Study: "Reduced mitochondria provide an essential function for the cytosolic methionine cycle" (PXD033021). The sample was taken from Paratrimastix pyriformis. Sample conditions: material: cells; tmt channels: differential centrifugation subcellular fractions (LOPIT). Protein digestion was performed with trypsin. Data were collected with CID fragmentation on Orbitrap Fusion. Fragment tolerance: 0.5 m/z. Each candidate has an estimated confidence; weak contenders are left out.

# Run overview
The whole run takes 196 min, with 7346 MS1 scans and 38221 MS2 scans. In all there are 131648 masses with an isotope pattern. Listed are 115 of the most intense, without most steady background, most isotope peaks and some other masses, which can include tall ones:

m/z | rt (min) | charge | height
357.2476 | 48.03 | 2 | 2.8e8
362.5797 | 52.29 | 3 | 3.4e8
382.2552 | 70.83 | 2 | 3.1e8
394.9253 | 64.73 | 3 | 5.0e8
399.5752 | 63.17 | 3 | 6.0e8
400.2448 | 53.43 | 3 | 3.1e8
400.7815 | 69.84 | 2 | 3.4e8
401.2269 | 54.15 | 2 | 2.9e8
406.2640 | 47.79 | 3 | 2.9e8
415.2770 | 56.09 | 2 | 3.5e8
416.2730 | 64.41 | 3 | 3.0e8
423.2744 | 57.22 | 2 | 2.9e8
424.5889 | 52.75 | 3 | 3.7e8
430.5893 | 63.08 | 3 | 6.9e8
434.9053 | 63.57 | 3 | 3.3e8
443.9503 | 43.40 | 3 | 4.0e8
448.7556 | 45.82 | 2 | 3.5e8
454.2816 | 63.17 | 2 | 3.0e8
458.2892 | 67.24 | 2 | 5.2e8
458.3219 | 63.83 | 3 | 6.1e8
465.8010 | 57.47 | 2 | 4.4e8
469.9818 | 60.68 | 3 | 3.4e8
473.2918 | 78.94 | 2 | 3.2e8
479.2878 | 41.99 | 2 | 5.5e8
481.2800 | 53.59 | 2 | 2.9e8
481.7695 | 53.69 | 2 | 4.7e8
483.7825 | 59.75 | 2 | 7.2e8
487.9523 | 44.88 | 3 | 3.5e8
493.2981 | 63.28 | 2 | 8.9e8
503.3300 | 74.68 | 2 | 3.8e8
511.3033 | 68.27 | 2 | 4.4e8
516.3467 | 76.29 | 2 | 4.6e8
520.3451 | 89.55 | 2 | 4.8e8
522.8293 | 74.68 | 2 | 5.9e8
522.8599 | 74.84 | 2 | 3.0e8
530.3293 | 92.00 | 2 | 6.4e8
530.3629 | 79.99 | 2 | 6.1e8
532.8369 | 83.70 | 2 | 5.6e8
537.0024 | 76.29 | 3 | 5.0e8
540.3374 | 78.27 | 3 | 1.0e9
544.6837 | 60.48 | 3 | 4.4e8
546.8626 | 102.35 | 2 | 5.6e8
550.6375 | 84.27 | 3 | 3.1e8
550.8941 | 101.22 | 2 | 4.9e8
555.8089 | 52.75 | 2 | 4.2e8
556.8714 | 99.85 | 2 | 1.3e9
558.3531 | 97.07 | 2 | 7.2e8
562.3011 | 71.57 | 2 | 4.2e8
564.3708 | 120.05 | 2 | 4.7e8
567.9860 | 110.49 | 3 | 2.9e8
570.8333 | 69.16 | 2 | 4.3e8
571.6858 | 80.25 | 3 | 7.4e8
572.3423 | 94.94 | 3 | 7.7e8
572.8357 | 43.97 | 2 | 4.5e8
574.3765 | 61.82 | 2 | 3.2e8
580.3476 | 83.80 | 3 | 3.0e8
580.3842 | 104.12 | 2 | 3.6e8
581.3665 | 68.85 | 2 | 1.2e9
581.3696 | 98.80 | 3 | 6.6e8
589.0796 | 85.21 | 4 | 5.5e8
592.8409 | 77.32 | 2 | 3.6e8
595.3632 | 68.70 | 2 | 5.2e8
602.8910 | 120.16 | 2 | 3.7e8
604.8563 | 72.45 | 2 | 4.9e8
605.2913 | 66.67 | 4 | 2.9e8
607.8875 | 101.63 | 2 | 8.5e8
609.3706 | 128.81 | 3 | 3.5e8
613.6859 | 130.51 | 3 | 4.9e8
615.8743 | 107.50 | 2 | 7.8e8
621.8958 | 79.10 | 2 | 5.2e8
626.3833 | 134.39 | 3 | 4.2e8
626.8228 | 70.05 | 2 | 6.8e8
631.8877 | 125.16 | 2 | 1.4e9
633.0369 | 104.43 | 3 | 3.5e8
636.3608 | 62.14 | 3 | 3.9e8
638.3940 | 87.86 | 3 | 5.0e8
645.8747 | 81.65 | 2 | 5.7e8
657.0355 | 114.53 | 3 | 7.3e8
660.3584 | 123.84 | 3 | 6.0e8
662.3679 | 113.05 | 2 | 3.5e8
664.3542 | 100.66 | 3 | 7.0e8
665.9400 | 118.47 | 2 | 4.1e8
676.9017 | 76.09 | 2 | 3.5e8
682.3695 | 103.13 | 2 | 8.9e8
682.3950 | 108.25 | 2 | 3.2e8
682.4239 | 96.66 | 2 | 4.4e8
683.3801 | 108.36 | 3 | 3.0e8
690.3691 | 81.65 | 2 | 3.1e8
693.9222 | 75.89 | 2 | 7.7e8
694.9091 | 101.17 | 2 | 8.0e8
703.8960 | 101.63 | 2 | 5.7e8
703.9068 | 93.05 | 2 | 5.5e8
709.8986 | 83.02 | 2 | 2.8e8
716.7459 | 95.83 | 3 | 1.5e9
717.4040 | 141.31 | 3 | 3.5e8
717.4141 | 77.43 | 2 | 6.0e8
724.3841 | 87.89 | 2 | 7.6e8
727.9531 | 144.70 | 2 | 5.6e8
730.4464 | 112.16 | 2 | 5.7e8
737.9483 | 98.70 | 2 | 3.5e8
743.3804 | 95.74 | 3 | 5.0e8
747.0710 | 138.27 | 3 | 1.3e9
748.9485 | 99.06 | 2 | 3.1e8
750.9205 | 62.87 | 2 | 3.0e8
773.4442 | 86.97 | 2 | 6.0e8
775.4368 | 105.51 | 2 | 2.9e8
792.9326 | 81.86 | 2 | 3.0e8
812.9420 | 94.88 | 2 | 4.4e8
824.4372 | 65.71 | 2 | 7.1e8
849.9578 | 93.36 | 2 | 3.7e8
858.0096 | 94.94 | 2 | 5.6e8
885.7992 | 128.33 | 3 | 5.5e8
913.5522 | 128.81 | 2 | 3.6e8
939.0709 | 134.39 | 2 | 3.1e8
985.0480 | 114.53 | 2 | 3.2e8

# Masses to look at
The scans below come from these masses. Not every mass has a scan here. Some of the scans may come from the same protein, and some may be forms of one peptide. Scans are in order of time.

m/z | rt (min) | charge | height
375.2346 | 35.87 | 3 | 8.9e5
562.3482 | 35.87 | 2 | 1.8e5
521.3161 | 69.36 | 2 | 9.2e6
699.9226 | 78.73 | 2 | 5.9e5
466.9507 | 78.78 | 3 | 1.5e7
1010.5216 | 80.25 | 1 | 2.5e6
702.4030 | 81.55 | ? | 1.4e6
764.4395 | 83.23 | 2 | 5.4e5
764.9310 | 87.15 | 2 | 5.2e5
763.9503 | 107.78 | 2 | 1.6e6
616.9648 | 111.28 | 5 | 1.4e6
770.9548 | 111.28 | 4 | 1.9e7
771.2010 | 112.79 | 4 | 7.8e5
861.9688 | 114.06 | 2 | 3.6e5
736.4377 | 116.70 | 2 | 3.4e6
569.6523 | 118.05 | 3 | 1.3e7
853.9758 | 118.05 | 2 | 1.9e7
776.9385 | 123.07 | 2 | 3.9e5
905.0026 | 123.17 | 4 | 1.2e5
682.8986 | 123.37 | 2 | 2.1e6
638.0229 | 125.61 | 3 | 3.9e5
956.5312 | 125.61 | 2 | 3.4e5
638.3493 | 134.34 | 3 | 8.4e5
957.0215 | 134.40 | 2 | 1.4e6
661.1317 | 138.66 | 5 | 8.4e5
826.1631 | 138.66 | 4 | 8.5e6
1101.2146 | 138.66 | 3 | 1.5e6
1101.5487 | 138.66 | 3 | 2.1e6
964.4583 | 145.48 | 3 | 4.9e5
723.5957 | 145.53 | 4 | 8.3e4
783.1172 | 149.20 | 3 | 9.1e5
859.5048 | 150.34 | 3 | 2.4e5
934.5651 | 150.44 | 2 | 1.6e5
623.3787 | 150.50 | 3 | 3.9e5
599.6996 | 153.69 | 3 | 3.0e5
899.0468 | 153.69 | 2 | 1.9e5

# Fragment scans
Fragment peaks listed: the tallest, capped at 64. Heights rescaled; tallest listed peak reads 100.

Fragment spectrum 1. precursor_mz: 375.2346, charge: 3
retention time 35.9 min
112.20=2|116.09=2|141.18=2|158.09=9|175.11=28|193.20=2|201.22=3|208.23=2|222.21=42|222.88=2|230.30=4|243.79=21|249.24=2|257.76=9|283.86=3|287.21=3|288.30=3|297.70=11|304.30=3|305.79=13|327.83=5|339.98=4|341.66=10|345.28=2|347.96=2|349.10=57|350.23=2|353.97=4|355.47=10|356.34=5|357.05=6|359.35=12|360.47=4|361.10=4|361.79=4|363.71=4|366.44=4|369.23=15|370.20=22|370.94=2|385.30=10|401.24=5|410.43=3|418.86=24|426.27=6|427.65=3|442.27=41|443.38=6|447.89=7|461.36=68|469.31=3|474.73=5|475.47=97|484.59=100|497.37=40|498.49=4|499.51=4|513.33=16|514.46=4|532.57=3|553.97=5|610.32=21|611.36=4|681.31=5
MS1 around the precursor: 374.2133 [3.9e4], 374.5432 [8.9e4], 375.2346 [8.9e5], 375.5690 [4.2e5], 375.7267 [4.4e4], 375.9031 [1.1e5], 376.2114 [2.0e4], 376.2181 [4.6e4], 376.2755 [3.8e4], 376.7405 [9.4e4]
Peak assignments: 175.11 -> y1, 385.30 -> y3, 442.27 -> y4, 513.33 -> y5, 610.32 -> y6, 305.79 -> y6++, 287.21 -> b1, 370.20 -> b6++, 418.86 -> b7++, 475.47 -> b8++, 158.09 -> y1-NH3, 426.27 -> b2-NH3, 341.66 -> b5++ or y7++, 369.23 -> precursor-H2O+++
Proposed peptides:
  (tmt)-GRAPAGPLR 99%
Protein: Ribosome production factor 1 (PAPYR_6219, A0ABQ8UI52)

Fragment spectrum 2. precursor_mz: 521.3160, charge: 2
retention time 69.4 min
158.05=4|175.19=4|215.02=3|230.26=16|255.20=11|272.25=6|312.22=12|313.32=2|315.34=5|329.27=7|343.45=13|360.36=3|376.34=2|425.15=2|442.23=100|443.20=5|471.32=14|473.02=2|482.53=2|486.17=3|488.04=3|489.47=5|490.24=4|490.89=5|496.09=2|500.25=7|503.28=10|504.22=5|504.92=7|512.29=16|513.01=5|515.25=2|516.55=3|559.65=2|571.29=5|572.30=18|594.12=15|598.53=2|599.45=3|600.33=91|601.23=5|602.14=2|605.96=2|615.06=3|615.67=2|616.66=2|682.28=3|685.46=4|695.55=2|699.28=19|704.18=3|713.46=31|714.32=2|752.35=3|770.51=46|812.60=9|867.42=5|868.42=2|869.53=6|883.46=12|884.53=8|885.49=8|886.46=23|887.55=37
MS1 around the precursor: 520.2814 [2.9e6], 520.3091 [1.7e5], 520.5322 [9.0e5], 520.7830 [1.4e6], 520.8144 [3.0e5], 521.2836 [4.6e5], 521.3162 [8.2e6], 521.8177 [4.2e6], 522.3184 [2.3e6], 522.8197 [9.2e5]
Peak assignments: 175.19 -> y1, 272.25 -> y2, 329.27 -> y3, 442.23 -> y4, 571.29 -> y5, 699.28 -> y6, 343.45 -> b1, 471.32 -> b2, 600.33 -> b3, 713.46 -> b4, 770.51 -> b5, 867.42 -> b6, 255.20 -> y2-NH3, 312.22 -> y3-NH3, 695.55 -> b4-H2O, 315.34 -> a1, 572.30 -> a3, 512.29 -> precursor-H2O++, 601.23 -> b3 13C, 714.32 -> b4 13C, 868.42 -> b6 13C
Proposed peptides:
  (tmt)-LQELGPR 99%
Protein: Ribosome production factor 1 (PAPYR_6219, A0ABQ8UI52)

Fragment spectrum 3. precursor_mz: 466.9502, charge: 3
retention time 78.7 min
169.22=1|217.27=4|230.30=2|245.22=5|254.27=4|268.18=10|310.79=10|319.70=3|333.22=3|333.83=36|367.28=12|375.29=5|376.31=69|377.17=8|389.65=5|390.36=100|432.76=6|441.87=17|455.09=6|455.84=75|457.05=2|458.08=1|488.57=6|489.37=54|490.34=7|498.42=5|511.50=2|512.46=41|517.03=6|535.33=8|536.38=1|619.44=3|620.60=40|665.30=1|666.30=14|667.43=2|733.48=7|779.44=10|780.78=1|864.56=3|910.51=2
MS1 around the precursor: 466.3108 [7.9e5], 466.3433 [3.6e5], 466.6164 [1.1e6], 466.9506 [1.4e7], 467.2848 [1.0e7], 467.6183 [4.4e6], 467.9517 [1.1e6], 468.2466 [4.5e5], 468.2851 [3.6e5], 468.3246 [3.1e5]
Peak assignments: 376.31 -> y1, 489.37 -> y2, 245.22 -> y2++, 620.60 -> y3, 310.79 -> y3++, 733.48 -> y4, 864.56 -> y5, 432.76 -> y5++, 517.03 -> y7++, 535.33 -> b3, 268.18 -> b3++, 666.30 -> b4, 333.83 -> b4++, 779.44 -> b5, 390.36 -> b5++, 910.51 -> b6, 455.84 -> b6++, 512.46 -> b7++, 367.28 -> b1 or y4++, 377.17 -> y1 13C, 490.34 -> y2 13C, 536.38 -> b3 13C, 667.43 -> b4 13C
Proposed peptides:
  (tmt)-HPAMIMLK(tmt) 99%
Protein: Ribosome production factor 1 (PAPYR_6219, A0ABQ8UI52)

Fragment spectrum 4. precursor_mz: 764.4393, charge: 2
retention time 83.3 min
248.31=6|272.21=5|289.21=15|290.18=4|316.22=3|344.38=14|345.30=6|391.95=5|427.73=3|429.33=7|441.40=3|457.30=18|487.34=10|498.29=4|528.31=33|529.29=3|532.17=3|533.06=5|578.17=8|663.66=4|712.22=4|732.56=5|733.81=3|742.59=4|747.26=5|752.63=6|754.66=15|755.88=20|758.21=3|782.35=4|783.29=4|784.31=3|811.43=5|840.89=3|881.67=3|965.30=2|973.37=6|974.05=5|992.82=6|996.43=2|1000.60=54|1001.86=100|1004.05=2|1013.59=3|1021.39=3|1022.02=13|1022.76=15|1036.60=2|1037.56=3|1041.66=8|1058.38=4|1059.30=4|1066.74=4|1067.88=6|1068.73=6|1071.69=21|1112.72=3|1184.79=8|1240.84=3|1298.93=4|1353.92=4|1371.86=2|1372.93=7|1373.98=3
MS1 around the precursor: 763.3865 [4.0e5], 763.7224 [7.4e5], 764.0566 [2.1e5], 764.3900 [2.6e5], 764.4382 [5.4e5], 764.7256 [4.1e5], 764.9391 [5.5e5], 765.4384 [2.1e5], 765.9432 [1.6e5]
Peak assignments: 487.34 -> y4, 1000.60 -> y9, 1071.69 -> y10, 1184.79 -> y11, 344.38 -> b1, 457.30 -> b2, 528.31 -> b3, 811.43 -> b6, 1041.66 -> b8, 1112.72 -> b9, 1240.84 -> b10, 1353.92 -> b11, 316.22 -> a1, 429.33 -> a2, 529.29 -> b3 13C
Proposed peptides:
  (tmt)-NLAPSVTEAQLR 99%
Protein: Ribosome production factor 1 (PAPYR_6219, A0ABQ8UI52)

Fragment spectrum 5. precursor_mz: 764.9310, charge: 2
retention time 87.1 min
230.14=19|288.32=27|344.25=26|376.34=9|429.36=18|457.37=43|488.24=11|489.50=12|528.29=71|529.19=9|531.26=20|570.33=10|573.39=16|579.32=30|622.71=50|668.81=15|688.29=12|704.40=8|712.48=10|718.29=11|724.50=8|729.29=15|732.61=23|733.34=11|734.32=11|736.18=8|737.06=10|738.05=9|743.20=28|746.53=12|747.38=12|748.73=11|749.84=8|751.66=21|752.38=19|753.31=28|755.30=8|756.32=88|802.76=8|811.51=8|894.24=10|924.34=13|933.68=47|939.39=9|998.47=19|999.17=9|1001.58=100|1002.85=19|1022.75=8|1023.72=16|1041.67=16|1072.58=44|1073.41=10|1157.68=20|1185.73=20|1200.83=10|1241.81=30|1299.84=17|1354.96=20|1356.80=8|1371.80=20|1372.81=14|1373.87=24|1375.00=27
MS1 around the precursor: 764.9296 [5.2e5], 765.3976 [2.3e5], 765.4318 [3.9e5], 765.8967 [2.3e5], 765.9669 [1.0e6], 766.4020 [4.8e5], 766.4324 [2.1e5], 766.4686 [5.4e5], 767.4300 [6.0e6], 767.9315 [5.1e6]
Compared with scan 4, this peptide measures about 0.98 Da heavier. Recurring here: that scan's b1, b2, b3, b6 and b8.
Peak assignments: 288.32 -> y2, 488.24 -> y4, 1001.58 -> y9, 1072.58 -> y10, 1185.73 -> y11, 344.25 -> b1, 457.37 -> b2, 528.29 -> b3, 712.48 -> b5, 811.51 -> b6, 1041.67 -> b8, 1241.81 -> b10, 1354.96 -> b11, 1023.72 -> b8-H2O, 429.36 -> a2, 756.32 -> precursor-H2O++, 529.19 -> b3 13C, 1073.41 -> y10 13C
Proposed peptides:
  (tmt)-NLAPSVTEAQ(deam)LR 98%
Protein: Ribosome production factor 1 (PAPYR_6219, A0ABQ8UI52)

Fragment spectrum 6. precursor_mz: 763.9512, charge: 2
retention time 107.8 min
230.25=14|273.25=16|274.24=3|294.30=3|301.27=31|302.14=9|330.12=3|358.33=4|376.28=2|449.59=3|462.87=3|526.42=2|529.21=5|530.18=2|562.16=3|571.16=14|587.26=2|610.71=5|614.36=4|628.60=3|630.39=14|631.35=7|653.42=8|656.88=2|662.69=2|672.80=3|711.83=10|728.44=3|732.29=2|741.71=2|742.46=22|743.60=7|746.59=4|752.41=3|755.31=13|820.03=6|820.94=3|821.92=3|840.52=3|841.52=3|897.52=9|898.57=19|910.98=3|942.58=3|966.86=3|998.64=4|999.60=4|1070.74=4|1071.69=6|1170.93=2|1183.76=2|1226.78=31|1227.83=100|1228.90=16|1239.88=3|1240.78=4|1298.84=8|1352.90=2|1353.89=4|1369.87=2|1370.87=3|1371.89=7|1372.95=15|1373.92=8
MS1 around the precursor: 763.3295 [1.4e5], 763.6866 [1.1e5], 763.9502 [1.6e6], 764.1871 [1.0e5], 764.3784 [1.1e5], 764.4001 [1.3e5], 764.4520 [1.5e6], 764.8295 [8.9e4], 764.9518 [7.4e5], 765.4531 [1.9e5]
Peak assignments: 897.52 -> y8, 998.64 -> y9, 1226.78 -> y11, 301.27 -> b1, 529.21 -> b3, 630.39 -> b4, 840.52 -> b6, 1352.90 -> b11, 273.25 -> a1, 755.31 -> precursor-H2O++, 530.18 -> b3 13C, 631.35 -> b4 13C
Proposed peptides:
  (tmt)-APMTPLTQAVLR 99%
Protein: Ribosome production factor 1 (PAPYR_6219, A0ABQ8UI52)

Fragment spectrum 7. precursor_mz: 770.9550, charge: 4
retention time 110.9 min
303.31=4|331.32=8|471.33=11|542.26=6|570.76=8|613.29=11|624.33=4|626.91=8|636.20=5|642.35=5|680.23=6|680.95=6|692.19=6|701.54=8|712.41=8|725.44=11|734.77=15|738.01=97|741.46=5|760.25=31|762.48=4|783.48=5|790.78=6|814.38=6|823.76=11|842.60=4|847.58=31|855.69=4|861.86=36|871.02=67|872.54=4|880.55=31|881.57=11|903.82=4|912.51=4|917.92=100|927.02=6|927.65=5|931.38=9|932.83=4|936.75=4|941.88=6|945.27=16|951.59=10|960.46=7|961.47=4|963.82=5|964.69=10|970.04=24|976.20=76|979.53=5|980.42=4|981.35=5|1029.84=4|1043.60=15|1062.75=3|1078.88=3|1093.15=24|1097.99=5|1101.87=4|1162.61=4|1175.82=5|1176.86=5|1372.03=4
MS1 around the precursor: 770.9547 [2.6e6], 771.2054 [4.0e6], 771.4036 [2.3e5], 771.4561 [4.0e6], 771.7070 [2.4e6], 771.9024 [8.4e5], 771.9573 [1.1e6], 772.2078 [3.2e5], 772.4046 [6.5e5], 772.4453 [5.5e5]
Peak assignments: 471.33 -> y4, 542.26 -> y5, 613.29 -> y6, 712.41 -> y7, 783.48 -> y8, 880.55 -> y9, 979.53 -> y10, 1175.82 -> y12, 861.86 -> y17++, 626.91 -> y18+++, 738.01 -> y21+++, 917.92 -> y26+++, 331.32 -> b1, 642.35 -> b4, 741.46 -> b5, 855.69 -> b13++, 734.77 -> b18+++, 823.76 -> b21+++, 871.02 -> b23+++, 970.04 -> b26+++, 931.38 -> y18-NH3++, 842.60 -> a6, 847.58 -> y24+++ or b22+++, 881.57 -> y9 13C
Proposed peptides:
  (tmt)-TPLTVEAYVRPPRPVPVVPAVAAPAQR 99%
Protein: Ribosome production factor 1 (PAPYR_6219, A0ABQ8UI52)

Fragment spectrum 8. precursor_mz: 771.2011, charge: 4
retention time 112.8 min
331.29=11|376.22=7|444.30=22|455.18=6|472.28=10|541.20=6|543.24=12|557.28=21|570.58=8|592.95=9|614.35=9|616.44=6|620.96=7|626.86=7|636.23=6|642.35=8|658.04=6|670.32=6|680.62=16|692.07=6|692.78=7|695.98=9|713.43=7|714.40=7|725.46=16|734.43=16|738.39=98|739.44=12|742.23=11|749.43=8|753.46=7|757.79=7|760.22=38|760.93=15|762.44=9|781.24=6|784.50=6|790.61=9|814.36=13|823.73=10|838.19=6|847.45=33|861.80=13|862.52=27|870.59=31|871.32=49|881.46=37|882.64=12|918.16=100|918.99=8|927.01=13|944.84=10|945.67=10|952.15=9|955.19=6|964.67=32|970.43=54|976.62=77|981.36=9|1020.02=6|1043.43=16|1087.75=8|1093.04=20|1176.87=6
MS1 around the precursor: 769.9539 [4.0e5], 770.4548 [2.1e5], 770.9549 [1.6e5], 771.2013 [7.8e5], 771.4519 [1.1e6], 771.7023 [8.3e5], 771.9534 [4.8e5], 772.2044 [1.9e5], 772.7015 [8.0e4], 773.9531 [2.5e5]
Compared with scan 7, the neutral mass is about 0.98 Da heavier. The peaks in common include scan 7's b1, b4, b21+++, b23+++, y17++, y21+++ and y26+++.
Peak assignments: 472.28 -> y4, 543.24 -> y5, 614.35 -> y6, 713.43 -> y7, 784.50 -> y8, 881.46 -> y9, 861.80 -> y17++, 738.39 -> y21+++, 781.24 -> y22+++, 814.36 -> y23+++, 918.16 -> y26+++, 331.29 -> b1, 541.20 -> b3, 642.35 -> b4, 870.59 -> b6, 680.62 -> b10++, 790.61 -> b20+++, 823.73 -> b21+++, 847.45 -> b22+++, 871.32 -> b23+++, 927.01 -> b25+++, 455.18 -> y4-NH3, 882.64 -> y9 13C
Proposed peptides:
  (tmt)-TPLTVEAYVRPPRPVPVVPAVAAPAQ(deam)R 95%
Protein: Ribosome production factor 1 (PAPYR_6219, A0ABQ8UI52)

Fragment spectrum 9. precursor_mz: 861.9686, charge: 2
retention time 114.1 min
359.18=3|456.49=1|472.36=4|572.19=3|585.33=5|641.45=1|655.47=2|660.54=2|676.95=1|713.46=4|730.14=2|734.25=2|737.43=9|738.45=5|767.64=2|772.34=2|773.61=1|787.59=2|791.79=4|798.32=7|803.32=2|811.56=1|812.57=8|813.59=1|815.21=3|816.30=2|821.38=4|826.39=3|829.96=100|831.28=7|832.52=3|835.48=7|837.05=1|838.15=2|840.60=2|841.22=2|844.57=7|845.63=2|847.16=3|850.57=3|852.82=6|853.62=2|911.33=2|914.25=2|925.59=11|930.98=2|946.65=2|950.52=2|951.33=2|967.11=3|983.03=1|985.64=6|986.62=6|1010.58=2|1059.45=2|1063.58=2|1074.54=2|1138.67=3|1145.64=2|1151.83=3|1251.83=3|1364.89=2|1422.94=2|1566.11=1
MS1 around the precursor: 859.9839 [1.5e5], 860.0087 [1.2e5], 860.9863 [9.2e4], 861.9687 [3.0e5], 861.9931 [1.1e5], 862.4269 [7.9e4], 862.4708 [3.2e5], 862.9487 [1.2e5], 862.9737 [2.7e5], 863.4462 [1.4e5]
Peak assignments: 572.19 -> y4, 798.32 -> y6, 1138.67 -> y9, 1251.83 -> y10, 359.18 -> b1, 472.36 -> b2, 585.33 -> b3, 713.46 -> b4, 812.57 -> b5, 925.59 -> b6, 1151.83 -> b8, 813.59 -> b5 13C
Proposed peptides:
  (tmt)-ELLQVIPESM(ox)YR 99%
Protein: Ribosome production factor 1 (PAPYR_6219, A0ABQ8UI52)

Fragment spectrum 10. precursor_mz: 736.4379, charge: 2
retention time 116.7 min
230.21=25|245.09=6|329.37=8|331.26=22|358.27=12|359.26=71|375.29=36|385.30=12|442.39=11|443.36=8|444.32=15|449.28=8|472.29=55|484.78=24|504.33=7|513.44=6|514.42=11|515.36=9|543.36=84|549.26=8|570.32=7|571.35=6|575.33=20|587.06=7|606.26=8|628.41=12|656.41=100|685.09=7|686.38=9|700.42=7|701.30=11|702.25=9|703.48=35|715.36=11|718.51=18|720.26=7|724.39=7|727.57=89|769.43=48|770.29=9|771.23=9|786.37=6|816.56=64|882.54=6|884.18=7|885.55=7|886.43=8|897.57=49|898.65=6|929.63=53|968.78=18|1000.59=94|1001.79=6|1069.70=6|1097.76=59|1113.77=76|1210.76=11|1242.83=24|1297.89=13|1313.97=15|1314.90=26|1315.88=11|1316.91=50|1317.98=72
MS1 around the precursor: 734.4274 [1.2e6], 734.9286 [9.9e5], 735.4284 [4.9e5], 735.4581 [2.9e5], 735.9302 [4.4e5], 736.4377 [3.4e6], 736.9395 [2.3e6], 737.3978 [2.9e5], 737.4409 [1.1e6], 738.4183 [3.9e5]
Peak assignments: 375.29 -> y3, 504.33 -> y4, 575.33 -> y5, 703.48 -> y6, 816.56 -> y7, 929.63 -> y8, 1000.59 -> y9, 1113.77 -> y10, 359.26 -> b1, 472.29 -> b2, 543.36 -> b3, 656.41 -> b4, 769.43 -> b5, 897.57 -> b6, 968.78 -> b7, 1097.76 -> b8, 1210.76 -> b9, 1297.89 -> b10, 245.09 -> y2-NH3, 358.27 -> y3-NH3, 686.38 -> y6-NH3, 331.26 -> a1, 444.32 -> a2, 628.41 -> a4, 1069.70 -> a8, 727.57 -> precursor-H2O++, 770.29 -> b5 13C, 898.65 -> b6 13C, 1001.79 -> y9 13C
Proposed peptides:
  (tmt)-EIAILQAELSR 99%
Protein: Ribosome production factor 1 (PAPYR_6219, A0ABQ8UI52)

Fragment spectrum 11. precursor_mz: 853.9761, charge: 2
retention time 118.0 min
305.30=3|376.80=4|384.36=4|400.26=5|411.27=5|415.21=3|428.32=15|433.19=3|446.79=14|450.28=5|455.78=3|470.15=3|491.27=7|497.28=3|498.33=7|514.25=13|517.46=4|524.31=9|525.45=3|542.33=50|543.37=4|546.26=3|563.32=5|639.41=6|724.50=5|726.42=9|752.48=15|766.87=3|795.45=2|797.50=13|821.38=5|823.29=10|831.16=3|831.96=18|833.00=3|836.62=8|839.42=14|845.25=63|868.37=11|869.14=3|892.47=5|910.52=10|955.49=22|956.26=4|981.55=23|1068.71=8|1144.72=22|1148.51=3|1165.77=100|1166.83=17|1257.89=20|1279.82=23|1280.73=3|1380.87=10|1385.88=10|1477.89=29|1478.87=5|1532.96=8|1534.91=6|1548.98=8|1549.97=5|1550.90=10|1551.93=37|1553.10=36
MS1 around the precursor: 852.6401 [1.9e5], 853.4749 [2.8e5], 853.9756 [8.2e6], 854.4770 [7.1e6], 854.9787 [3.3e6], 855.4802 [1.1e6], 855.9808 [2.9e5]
Peak assignments: 450.28 -> y3, 563.32 -> y4, 726.42 -> y5, 797.50 -> y6, 868.37 -> y7, 955.49 -> y8, 1068.71 -> y9, 1165.77 -> y10, 1279.82 -> y11, 1380.87 -> y12, 428.32 -> b2, 542.33 -> b3, 639.41 -> b4, 752.48 -> b5, 839.42 -> b6, 910.52 -> b7, 981.55 -> b8, 1144.72 -> b9, 1257.89 -> b10, 1385.88 -> b11, 1532.96 -> b12, 305.30 -> y2-NH3, 433.19 -> y3-NH3, 546.26 -> y4-NH3, 1148.51 -> y10-NH3, 524.31 -> b3-H2O, 821.38 -> b6-H2O, 892.47 -> b7-H2O, 400.26 -> a2, 514.25 -> a3, 724.50 -> a5, 845.25 -> precursor-H2O++, 543.37 -> b3 13C, 1166.83 -> y10 13C, 1280.73 -> y11 13C
Proposed peptides:
  (tmt)-PTNPLSAAYIQFR 99%
Protein: Ribosome production factor 1 (PAPYR_6219, A0ABQ8UI52)

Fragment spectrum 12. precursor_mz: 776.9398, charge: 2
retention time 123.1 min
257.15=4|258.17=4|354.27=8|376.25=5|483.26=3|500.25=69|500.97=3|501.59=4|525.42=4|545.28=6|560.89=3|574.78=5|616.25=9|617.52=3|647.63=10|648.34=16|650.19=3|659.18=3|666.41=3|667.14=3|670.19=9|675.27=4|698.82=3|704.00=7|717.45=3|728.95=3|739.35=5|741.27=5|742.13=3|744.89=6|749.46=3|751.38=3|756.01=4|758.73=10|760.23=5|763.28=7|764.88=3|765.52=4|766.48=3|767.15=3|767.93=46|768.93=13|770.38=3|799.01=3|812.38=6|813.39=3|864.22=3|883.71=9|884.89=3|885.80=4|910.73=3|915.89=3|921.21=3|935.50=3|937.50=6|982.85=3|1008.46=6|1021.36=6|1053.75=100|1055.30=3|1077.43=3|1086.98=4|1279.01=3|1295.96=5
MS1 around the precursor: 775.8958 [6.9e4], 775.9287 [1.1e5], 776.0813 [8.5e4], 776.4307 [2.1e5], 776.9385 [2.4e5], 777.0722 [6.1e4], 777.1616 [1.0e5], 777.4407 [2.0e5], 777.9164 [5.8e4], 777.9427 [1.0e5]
Peak assignments: 500.25 -> y4, 670.19 -> y6, 741.27 -> y7, 937.50 -> y9, 1008.46 -> y10, 545.28 -> b3, 616.25 -> b4, 812.38 -> b6, 883.71 -> b7, 1053.75 -> b9, 257.15 -> y2-H2O, 483.26 -> y4-NH3, 767.93 -> precursor-H2O++, 742.13 -> y7 13C, 813.39 -> b6 13C, 884.89 -> b7 13C
Proposed peptides:
  (tmt)-MAIAPVAGIPQQQ 99%
Protein: Ribosome production factor 1 (PAPYR_6219, A0ABQ8UI52)

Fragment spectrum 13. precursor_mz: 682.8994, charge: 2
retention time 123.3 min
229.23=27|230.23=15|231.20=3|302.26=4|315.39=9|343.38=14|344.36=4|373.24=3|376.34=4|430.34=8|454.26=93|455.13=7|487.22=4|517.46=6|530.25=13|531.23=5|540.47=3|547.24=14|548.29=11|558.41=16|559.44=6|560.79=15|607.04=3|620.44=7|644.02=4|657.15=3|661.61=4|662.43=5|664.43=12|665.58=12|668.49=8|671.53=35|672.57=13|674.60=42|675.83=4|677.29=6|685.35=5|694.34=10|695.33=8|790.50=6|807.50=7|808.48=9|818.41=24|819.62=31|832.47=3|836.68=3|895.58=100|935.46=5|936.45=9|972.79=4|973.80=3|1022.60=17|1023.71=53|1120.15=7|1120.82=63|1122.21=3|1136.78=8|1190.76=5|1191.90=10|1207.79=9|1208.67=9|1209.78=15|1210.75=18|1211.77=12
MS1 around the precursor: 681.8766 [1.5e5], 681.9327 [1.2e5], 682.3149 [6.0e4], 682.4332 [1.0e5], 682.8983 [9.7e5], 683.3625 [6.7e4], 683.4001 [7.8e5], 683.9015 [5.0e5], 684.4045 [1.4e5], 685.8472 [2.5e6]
Peak assignments: 547.24 -> y5, 694.34 -> y6, 807.50 -> y7, 935.46 -> y8, 1022.60 -> y9, 343.38 -> b1, 430.34 -> b2, 558.41 -> b3, 671.53 -> b4, 818.41 -> b5, 972.79 -> b7, 1190.76 -> b9, 229.23 -> y2-NH3, 376.34 -> y3-NH3, 540.47 -> b3-H2O, 315.39 -> a1, 530.25 -> a3 or y5-NH3, 559.44 -> b3 13C, 672.57 -> b4 13C, 973.80 -> b7 13C
Proposed peptides:
  (tmt)-ISQIFPGFAR 99%
Protein: Ribosome production factor 1 (PAPYR_6219, A0ABQ8UI52)

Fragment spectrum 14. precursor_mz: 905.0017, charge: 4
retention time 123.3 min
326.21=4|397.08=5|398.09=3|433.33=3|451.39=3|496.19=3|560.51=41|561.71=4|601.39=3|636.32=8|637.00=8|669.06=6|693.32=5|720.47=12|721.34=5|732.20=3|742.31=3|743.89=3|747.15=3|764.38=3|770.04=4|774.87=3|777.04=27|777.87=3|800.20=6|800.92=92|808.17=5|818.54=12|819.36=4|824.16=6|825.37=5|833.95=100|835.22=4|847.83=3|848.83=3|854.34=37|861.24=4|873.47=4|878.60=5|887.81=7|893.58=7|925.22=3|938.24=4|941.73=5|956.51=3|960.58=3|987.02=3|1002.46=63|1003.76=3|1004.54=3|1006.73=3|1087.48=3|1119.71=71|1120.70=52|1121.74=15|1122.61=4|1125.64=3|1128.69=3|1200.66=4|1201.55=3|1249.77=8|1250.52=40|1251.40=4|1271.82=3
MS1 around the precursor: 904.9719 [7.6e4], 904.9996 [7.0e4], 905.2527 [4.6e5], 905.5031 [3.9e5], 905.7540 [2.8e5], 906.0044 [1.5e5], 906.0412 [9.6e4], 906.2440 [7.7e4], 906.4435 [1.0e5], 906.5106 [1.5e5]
Peak assignments: 854.34 -> y7, 1119.71 -> y10, 560.51 -> y10++, 720.47 -> b13++, 818.54 -> b15++, 1002.46 -> b19++, 1249.77 -> b24++ or y25-H2O++, 1120.70 -> y10 13C
Proposed peptides:
  (tmt)-ATHPTPVAPVAPAPVAPAQPEVAVPPAGQFAYLR 90%
Protein: Ribosome production factor 1 (PAPYR_6219, A0ABQ8UI52)

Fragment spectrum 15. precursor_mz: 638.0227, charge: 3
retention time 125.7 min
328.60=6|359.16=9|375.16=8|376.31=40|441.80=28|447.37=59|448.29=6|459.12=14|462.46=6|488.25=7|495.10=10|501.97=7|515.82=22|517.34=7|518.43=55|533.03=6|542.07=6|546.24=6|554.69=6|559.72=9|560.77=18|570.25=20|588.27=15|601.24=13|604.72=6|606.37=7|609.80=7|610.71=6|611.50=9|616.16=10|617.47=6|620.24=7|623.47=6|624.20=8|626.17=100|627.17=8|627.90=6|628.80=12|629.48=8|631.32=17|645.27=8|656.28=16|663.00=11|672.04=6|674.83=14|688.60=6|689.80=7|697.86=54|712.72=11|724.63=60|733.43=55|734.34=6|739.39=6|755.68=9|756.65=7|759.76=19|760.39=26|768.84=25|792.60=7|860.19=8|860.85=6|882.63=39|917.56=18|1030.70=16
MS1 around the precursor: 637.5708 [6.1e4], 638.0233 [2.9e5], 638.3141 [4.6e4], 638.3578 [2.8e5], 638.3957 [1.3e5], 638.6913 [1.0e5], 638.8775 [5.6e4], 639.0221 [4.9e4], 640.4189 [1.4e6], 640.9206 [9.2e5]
Peak assignments: 359.16 -> y3, 488.25 -> y4, 601.24 -> y5, 882.63 -> y8, 441.80 -> y8++, 917.56 -> b7, 1030.70 -> b8, 515.82 -> b8++
Proposed peptides:
  (tmt)-QNSMLGGLPIAIEPSR 99%
Protein: Ribosome production factor 1 (PAPYR_6219, A0ABQ8UI52)

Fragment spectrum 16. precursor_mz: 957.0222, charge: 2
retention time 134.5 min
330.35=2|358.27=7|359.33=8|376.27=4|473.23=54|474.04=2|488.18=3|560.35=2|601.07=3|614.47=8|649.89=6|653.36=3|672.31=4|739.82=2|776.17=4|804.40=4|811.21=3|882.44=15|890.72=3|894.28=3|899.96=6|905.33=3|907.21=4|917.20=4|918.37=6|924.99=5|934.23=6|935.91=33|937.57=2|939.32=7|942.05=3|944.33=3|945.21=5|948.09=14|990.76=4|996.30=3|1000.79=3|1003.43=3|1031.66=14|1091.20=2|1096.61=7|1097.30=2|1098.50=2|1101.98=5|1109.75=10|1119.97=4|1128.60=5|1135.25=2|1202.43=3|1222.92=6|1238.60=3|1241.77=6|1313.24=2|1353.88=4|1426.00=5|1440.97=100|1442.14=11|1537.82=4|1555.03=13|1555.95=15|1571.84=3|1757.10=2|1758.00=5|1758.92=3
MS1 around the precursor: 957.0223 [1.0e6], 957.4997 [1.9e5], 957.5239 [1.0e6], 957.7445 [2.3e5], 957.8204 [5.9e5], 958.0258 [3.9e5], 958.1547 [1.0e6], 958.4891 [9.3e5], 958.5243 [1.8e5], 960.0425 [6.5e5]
Against scan 15, this peptide measures about 0.98 Da heavier. Recurring here: that scan's y3, y4 and y8.
Peak assignments: 359.33 -> y3, 488.18 -> y4, 672.31 -> y6, 882.44 -> y8, 1109.75 -> y11, 1222.92 -> y12, 1353.88 -> y13, 1440.97 -> y14, 1555.95 -> y15, 358.27 -> b1, 473.23 -> b2, 560.35 -> b3, 804.40 -> b5, 918.37 -> b7, 1031.66 -> b8, 1128.60 -> b9, 1241.77 -> b10, 1426.00 -> b12, 1555.03 -> b13, 330.35 -> a1, 890.72 -> a7, 948.09 -> precursor-H2O++, 474.04 -> b2 13C, 1442.14 -> y14 13C
Proposed peptides:
  (tmt)-QN(deam)SMLGGLPIAIEPSR 99%
Protein: Ribosome production factor 1 (PAPYR_6219, A0ABQ8UI52)

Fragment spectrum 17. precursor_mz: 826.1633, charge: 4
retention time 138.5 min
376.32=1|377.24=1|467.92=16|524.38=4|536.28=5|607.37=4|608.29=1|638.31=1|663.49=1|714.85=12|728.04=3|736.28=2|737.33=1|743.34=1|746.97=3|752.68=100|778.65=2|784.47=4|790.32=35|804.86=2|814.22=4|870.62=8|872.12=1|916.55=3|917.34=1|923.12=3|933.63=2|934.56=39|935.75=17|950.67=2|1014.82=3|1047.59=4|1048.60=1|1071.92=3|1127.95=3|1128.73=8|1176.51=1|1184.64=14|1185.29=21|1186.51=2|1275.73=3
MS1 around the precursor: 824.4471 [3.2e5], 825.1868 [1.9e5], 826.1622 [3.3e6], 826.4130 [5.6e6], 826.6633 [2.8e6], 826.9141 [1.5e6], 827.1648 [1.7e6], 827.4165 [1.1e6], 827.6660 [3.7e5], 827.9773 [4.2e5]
Peak assignments: 536.28 -> y2, 607.37 -> y3, 934.56 -> y6, 467.92 -> y6++, 1047.59 -> y7, 524.38 -> y7++, 728.04 -> b11++, 814.22 -> b13++, 870.62 -> b14++, 950.67 -> b15++, 1014.82 -> b16++, 1127.95 -> b18++, 1184.64 -> b19++, 916.55 -> y6-H2O, 608.29 -> y3 13C, 935.75 -> y6 13C, 1048.60 -> y7 13C
Proposed peptides:
  (tmt)-EDAEMIAHQAETALC(cam)QNLLPTEAC(cam)K(tmt) 99%
Protein: Ribosome production factor 1 (PAPYR_6219, A0ABQ8UI52)

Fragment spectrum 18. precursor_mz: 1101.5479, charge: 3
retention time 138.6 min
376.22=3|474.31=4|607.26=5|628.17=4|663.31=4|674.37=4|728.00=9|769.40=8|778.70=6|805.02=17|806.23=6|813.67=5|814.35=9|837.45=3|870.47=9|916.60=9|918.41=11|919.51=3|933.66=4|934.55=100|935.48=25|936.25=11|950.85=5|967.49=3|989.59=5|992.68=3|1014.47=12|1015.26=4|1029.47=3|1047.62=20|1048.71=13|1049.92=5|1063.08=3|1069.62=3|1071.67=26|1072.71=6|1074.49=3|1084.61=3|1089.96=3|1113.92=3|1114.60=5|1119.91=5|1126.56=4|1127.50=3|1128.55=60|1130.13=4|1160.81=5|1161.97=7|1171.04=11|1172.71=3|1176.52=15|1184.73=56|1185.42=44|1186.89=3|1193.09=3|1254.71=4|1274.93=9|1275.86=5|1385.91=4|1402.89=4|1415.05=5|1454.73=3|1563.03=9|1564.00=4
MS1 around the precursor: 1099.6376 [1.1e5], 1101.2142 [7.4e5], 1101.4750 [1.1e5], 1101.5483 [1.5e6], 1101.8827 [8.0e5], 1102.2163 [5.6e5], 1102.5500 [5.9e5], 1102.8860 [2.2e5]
Peak assignments: 376.22 -> y1, 607.26 -> y3, 837.45 -> y5, 934.55 -> y6, 1047.62 -> y7, 1160.81 -> y8, 1402.89 -> y10, 1563.03 -> y11, 474.31 -> b2, 674.37 -> b4, 918.41 -> b6, 989.59 -> b7, 1126.56 -> b8, 1254.71 -> b9, 1454.73 -> b11, 728.00 -> b11++, 778.70 -> b12++, 814.35 -> b13++, 870.47 -> b14++, 1014.47 -> b16++, 1071.67 -> b17++, 1184.73 -> b19++, 916.60 -> y6-H2O, 805.02 -> b13-H2O++, 1274.93 -> y9 or b21-H2O++, 919.51 -> b6 13C, 935.48 -> y6 13C, 1048.71 -> y7 13C, 1127.50 -> b8 13C, 1564.00 -> y11 13C
Proposed peptides:
  (tmt)-EDAEMIAHQAETALC(cam)QNLLPTEAC(cam)K(tmt) at M+1 85%
Protein: Ribosome production factor 1 (PAPYR_6219, A0ABQ8UI52)

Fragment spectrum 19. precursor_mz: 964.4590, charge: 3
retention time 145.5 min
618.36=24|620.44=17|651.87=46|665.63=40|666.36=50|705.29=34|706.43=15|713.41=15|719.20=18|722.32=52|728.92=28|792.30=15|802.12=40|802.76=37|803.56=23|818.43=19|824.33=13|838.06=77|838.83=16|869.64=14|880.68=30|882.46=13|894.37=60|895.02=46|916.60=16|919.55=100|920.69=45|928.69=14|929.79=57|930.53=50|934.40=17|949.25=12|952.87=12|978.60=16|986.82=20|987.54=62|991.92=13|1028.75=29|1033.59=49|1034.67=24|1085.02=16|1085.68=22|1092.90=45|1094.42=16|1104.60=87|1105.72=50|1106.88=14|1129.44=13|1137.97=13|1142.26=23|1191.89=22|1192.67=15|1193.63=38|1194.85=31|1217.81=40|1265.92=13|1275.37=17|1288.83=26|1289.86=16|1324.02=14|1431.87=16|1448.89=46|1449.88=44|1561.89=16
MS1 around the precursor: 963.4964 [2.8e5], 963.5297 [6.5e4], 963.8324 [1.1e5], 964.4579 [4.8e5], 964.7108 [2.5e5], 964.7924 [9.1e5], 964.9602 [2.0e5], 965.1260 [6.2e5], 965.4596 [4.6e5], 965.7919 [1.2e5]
Peak assignments: 818.43 -> y7, 1104.60 -> y10, 1217.81 -> y11, 1288.83 -> y12, 1448.89 -> y13, 1561.89 -> y14, 1193.63 -> b8, 802.76 -> b11++, 838.06 -> b12++, 894.37 -> b13++, 1094.42 -> b17++, 1324.02 -> b21++, 1431.87 -> y13-NH3, 1028.75 -> b16-H2O++, 618.36 -> b3 or y5, 919.55 -> b5 or y8, 929.79 -> b14++ or y16++, 1033.59 -> b7 or y9, 1137.97 -> y20++ or b18++, 1105.72 -> y10 13C, 1289.86 -> y12 13C, 1449.88 -> y13 13C
Proposed peptides:
  (tmt)-DWSWDGGC(cam)HIC(cam)AIANTISMLQAR 99%
Protein: Ribosome production factor 1 (PAPYR_6219, A0ABQ8UI52)

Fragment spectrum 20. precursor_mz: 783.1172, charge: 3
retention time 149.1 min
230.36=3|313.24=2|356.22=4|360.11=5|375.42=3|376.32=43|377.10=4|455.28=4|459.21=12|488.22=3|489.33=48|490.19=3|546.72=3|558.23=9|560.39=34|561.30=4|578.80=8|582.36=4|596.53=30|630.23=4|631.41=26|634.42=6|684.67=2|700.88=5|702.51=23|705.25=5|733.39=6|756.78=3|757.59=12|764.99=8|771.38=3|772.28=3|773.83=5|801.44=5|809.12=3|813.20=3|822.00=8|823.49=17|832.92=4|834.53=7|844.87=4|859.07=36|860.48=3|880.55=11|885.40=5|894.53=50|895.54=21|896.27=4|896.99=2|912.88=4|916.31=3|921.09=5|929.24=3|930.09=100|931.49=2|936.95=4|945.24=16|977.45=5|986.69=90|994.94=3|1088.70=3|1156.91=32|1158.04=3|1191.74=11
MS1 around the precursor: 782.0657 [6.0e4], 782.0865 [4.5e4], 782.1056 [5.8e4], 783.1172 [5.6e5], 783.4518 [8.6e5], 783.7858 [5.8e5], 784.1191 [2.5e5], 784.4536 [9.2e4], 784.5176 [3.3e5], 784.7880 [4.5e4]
Peak assignments: 376.32 -> y1, 489.33 -> y2, 560.39 -> y3, 631.41 -> y4, 702.51 -> y5, 801.44 -> y6, 1156.91 -> y9, 578.80 -> y9++, 757.59 -> y10++, 822.00 -> y11++, 945.24 -> y13++, 360.11 -> b3, 459.21 -> b4, 558.23 -> b5, 705.25 -> b6, 834.53 -> b7, 1191.74 -> b8, 596.53 -> b8++, 823.49 -> b12++, 859.07 -> b13++, 894.53 -> b14++, 930.09 -> b15++, 986.69 -> b16++, 490.19 -> y2 13C, 561.30 -> y3 13C, 1158.04 -> y9 13C
Proposed peptides:
  DMLVVFEK(tmt)PEEVAAALK(tmt) 99%
Protein: Ribosome production factor 1 (PAPYR_6219, A0ABQ8UI52)

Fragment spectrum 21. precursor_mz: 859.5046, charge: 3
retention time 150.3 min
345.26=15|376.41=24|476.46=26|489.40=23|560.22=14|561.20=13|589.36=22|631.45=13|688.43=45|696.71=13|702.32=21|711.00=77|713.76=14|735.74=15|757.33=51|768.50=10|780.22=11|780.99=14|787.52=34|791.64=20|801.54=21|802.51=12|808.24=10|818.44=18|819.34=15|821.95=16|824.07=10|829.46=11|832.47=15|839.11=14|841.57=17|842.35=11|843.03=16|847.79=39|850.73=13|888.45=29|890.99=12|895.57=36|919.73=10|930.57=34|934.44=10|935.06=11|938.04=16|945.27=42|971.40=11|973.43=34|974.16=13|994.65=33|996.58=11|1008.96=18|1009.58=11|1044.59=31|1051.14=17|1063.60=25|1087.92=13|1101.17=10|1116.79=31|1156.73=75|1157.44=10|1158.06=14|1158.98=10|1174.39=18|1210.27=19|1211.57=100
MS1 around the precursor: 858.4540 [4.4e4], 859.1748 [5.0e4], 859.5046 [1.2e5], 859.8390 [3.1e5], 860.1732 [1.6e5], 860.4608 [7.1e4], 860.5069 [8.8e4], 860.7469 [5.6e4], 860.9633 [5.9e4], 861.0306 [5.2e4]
Relative to scan 20, this peptide measures about 229.16 Da heavier. Recurring here: that scan's y1, y2, y4, y6, y9, y10++, y11++ and y13++. Shifted by that mass, divided by the ion's charge: scan 20's b3 to 589.36, b4 to 688.43, b5 to 787.52, b7 to 1063.60, b8++ to 711.00.
Peak assignments: 376.41 -> y1, 489.40 -> y2, 631.45 -> y4, 801.54 -> y6, 930.57 -> y7, 1156.73 -> y9, 757.33 -> y10++, 821.95 -> y11++, 895.57 -> y12++, 945.27 -> y13++, 994.65 -> y14++, 1051.14 -> y15++, 1116.79 -> y16++, 345.26 -> b1, 589.36 -> b3, 688.43 -> b4, 787.52 -> b5, 1063.60 -> b7, 711.00 -> b8++, 824.07 -> b10++, 888.45 -> b11++, 938.04 -> b12++, 973.43 -> b13++, 1044.59 -> b15++, 1101.17 -> b16++, 802.51 -> y6 13C
Proposed peptides:
  (tmt)-DMLVVFEK(tmt)PEEVAAALK(tmt) 99%
Protein: Ribosome production factor 1 (PAPYR_6219, A0ABQ8UI52)

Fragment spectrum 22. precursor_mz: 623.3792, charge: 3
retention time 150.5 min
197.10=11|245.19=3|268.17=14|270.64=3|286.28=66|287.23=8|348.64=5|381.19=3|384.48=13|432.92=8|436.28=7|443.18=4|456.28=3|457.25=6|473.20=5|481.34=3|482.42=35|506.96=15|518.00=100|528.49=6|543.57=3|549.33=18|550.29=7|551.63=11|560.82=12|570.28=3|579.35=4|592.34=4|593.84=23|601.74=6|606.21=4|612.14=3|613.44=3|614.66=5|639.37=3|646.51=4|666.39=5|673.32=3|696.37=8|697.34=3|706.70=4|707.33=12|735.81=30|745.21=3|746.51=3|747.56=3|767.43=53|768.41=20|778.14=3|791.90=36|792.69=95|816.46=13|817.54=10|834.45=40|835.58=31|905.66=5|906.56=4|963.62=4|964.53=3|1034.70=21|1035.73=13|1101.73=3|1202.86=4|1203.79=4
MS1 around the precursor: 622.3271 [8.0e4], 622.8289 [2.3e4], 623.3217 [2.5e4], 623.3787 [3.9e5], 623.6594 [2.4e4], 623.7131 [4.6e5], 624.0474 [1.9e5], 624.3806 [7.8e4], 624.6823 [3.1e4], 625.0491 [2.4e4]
Peak assignments: 286.28 -> y3, 456.28 -> y5, 666.39 -> y7, 834.45 -> y9, 905.66 -> y10, 1101.73 -> y12, 443.18 -> b3, 639.37 -> b5, 696.37 -> b6, 767.43 -> b7, 384.48 -> b7++, 432.92 -> b8++, 963.62 -> b9, 482.42 -> b9++, 1034.70 -> b10, 518.00 -> b10++, 1202.86 -> b12, 707.33 -> b14++, 735.81 -> b15++, 791.90 -> b16++, 268.17 -> y3-H2O, 381.19 -> y4-H2O, 697.34 -> b6 13C, 768.41 -> b7 13C, 1035.73 -> b10 13C
Proposed peptides:
  (tmt)-AAAPVGAPVAPAPIGLPVA 99%
Protein: Ribosome production factor 1 (PAPYR_6219, A0ABQ8UI52)

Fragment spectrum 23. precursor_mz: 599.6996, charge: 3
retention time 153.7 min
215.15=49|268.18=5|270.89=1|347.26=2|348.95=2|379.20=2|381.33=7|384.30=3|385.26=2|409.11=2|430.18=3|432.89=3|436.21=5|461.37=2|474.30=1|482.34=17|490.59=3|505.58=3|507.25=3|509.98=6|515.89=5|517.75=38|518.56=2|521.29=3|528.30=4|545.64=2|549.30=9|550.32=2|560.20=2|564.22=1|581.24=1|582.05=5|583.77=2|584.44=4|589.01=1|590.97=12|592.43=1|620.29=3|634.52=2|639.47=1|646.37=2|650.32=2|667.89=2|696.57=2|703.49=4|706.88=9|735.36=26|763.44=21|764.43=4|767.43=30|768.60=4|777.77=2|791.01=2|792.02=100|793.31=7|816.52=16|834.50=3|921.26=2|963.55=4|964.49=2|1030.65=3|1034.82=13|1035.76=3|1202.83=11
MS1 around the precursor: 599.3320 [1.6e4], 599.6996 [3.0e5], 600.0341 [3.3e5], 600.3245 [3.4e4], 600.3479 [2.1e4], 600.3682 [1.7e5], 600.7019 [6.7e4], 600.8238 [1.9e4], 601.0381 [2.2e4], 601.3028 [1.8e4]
Against scan 22, the neutral mass is about 71.04 Da lighter. The peaks in common include scan 22's b7, b9, b9++, b10++, b12, b14++, b15++ and b16++. Moved by the same mass: that scan's y3 to 215.15 (y2 here), y9 to 763.44 (y8 here), y10 to 834.50 (y9 here), y12 to 1030.65 (y11 here).
Peak assignments: 215.15 -> y2, 763.44 -> y8, 834.50 -> y9, 1030.65 -> y11, 767.43 -> b7, 963.55 -> b9, 482.34 -> b9++, 517.75 -> b10++, 1202.83 -> b12, 650.32 -> b13++, 706.88 -> b14++, 735.36 -> b15++, 792.02 -> b16++, 764.43 -> y8 13C, 768.60 -> b7 13C, 964.49 -> b9 13C
Proposed peptides:
  (tmt)-AAAPVGAPVAPAPIGLPV 90%
Protein: Ribosome production factor 1 (PAPYR_6219, A0ABQ8UI52)

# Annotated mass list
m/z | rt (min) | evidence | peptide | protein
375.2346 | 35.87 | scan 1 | (tmt)-GRAPAGPLR | Ribosome production factor 1 (A0ABQ8UI52)
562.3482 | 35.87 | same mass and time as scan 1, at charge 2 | (tmt)-GRAPAGPLR | Ribosome production factor 1 (A0ABQ8UI52)
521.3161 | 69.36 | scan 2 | (tmt)-LQELGPR | Ribosome production factor 1 (A0ABQ8UI52)
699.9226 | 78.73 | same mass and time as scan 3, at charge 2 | (tmt)-HPAMIMLK(tmt) | Ribosome production factor 1 (A0ABQ8UI52)
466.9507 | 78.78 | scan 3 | (tmt)-HPAMIMLK(tmt) | Ribosome production factor 1 (A0ABQ8UI52)
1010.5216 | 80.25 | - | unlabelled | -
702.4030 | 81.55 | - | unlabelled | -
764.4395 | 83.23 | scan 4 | (tmt)-NLAPSVTEAQLR | Ribosome production factor 1 (A0ABQ8UI52)
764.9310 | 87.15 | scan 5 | (tmt)-NLAPSVTEAQ(deam)LR | Ribosome production factor 1 (A0ABQ8UI52)
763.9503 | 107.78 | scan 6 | (tmt)-APMTPLTQAVLR | Ribosome production factor 1 (A0ABQ8UI52)
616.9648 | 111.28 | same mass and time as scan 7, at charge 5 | (tmt)-TPLTVEAYVRPPRPVPVVPAVAAPAQR | Ribosome production factor 1 (A0ABQ8UI52)
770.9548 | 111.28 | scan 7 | (tmt)-TPLTVEAYVRPPRPVPVVPAVAAPAQR | Ribosome production factor 1 (A0ABQ8UI52)
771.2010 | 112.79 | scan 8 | (tmt)-TPLTVEAYVRPPRPVPVVPAVAAPAQ(deam)R | Ribosome production factor 1 (A0ABQ8UI52)
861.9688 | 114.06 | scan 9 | (tmt)-ELLQVIPESM(ox)YR | Ribosome production factor 1 (A0ABQ8UI52)
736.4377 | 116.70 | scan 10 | (tmt)-EIAILQAELSR | Ribosome production factor 1 (A0ABQ8UI52)
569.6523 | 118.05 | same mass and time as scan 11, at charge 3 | (tmt)-PTNPLSAAYIQFR | Ribosome production factor 1 (A0ABQ8UI52)
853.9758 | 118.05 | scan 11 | (tmt)-PTNPLSAAYIQFR | Ribosome production factor 1 (A0ABQ8UI52)
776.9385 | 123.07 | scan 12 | (tmt)-MAIAPVAGIPQQQ | Ribosome production factor 1 (A0ABQ8UI52)
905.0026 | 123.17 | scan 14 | (tmt)-ATHPTPVAPVAPAPVAPAQPEVAVPPAGQFAYLR | Ribosome production factor 1 (A0ABQ8UI52)
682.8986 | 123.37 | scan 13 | (tmt)-ISQIFPGFAR | Ribosome production factor 1 (A0ABQ8UI52)
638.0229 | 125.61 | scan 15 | (tmt)-QNSMLGGLPIAIEPSR | Ribosome production factor 1 (A0ABQ8UI52)
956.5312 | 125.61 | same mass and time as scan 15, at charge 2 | (tmt)-QNSMLGGLPIAIEPSR | Ribosome production factor 1 (A0ABQ8UI52)
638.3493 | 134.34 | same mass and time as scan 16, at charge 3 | (tmt)-QN(deam)SMLGGLPIAIEPSR | Ribosome production factor 1 (A0ABQ8UI52)
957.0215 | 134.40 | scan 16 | (tmt)-QN(deam)SMLGGLPIAIEPSR | Ribosome production factor 1 (A0ABQ8UI52)
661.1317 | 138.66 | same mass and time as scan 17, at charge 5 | (tmt)-EDAEMIAHQAETALC(cam)QNLLPTEAC(cam)K(tmt) | Ribosome production factor 1 (A0ABQ8UI52)
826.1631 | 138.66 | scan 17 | (tmt)-EDAEMIAHQAETALC(cam)QNLLPTEAC(cam)K(tmt) | Ribosome production factor 1 (A0ABQ8UI52)
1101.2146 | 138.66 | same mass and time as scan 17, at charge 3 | (tmt)-EDAEMIAHQAETALC(cam)QNLLPTEAC(cam)K(tmt) | Ribosome production factor 1 (A0ABQ8UI52)
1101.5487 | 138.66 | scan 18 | (tmt)-EDAEMIAHQAETALC(cam)QNLLPTEAC(cam)K(tmt) at M+1 | Ribosome production factor 1 (A0ABQ8UI52)
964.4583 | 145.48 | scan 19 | (tmt)-DWSWDGGC(cam)HIC(cam)AIANTISMLQAR | Ribosome production factor 1 (A0ABQ8UI52)
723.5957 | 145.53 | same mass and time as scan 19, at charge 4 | (tmt)-DWSWDGGC(cam)HIC(cam)AIANTISMLQAR | Ribosome production factor 1 (A0ABQ8UI52)
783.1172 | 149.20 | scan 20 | DMLVVFEK(tmt)PEEVAAALK(tmt) | Ribosome production factor 1 (A0ABQ8UI52)
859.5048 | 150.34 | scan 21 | (tmt)-DMLVVFEK(tmt)PEEVAAALK(tmt) | Ribosome production factor 1 (A0ABQ8UI52)
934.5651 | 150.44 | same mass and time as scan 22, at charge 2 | (tmt)-AAAPVGAPVAPAPIGLPVA | Ribosome production factor 1 (A0ABQ8UI52)
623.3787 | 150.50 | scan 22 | (tmt)-AAAPVGAPVAPAPIGLPVA | Ribosome production factor 1 (A0ABQ8UI52)
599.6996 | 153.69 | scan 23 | (tmt)-AAAPVGAPVAPAPIGLPV | Ribosome production factor 1 (A0ABQ8UI52)
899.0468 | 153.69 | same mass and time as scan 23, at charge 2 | (tmt)-AAAPVGAPVAPAPIGLPV | Ribosome production factor 1 (A0ABQ8UI52)

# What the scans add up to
- Scans 1, 2, 3, 4, 5, 6, 7, 8, 9, 10, 11, 12, 13, 14, 15, 16, 17, 18, 19, 20, 21, 22 and 23: 18 peptides of Ribosome production factor 1 (PAPYR_6219, A0ABQ8UI52). These scans cover residues 101-112, 245-251, 291-302, 347-362, 387-396, 404-416, 465-483, 497-509, 558-583, 604-630, 675-682, 742-764, 785-809, 873-883, 914-925 and 982-1015 of its 1488 residues.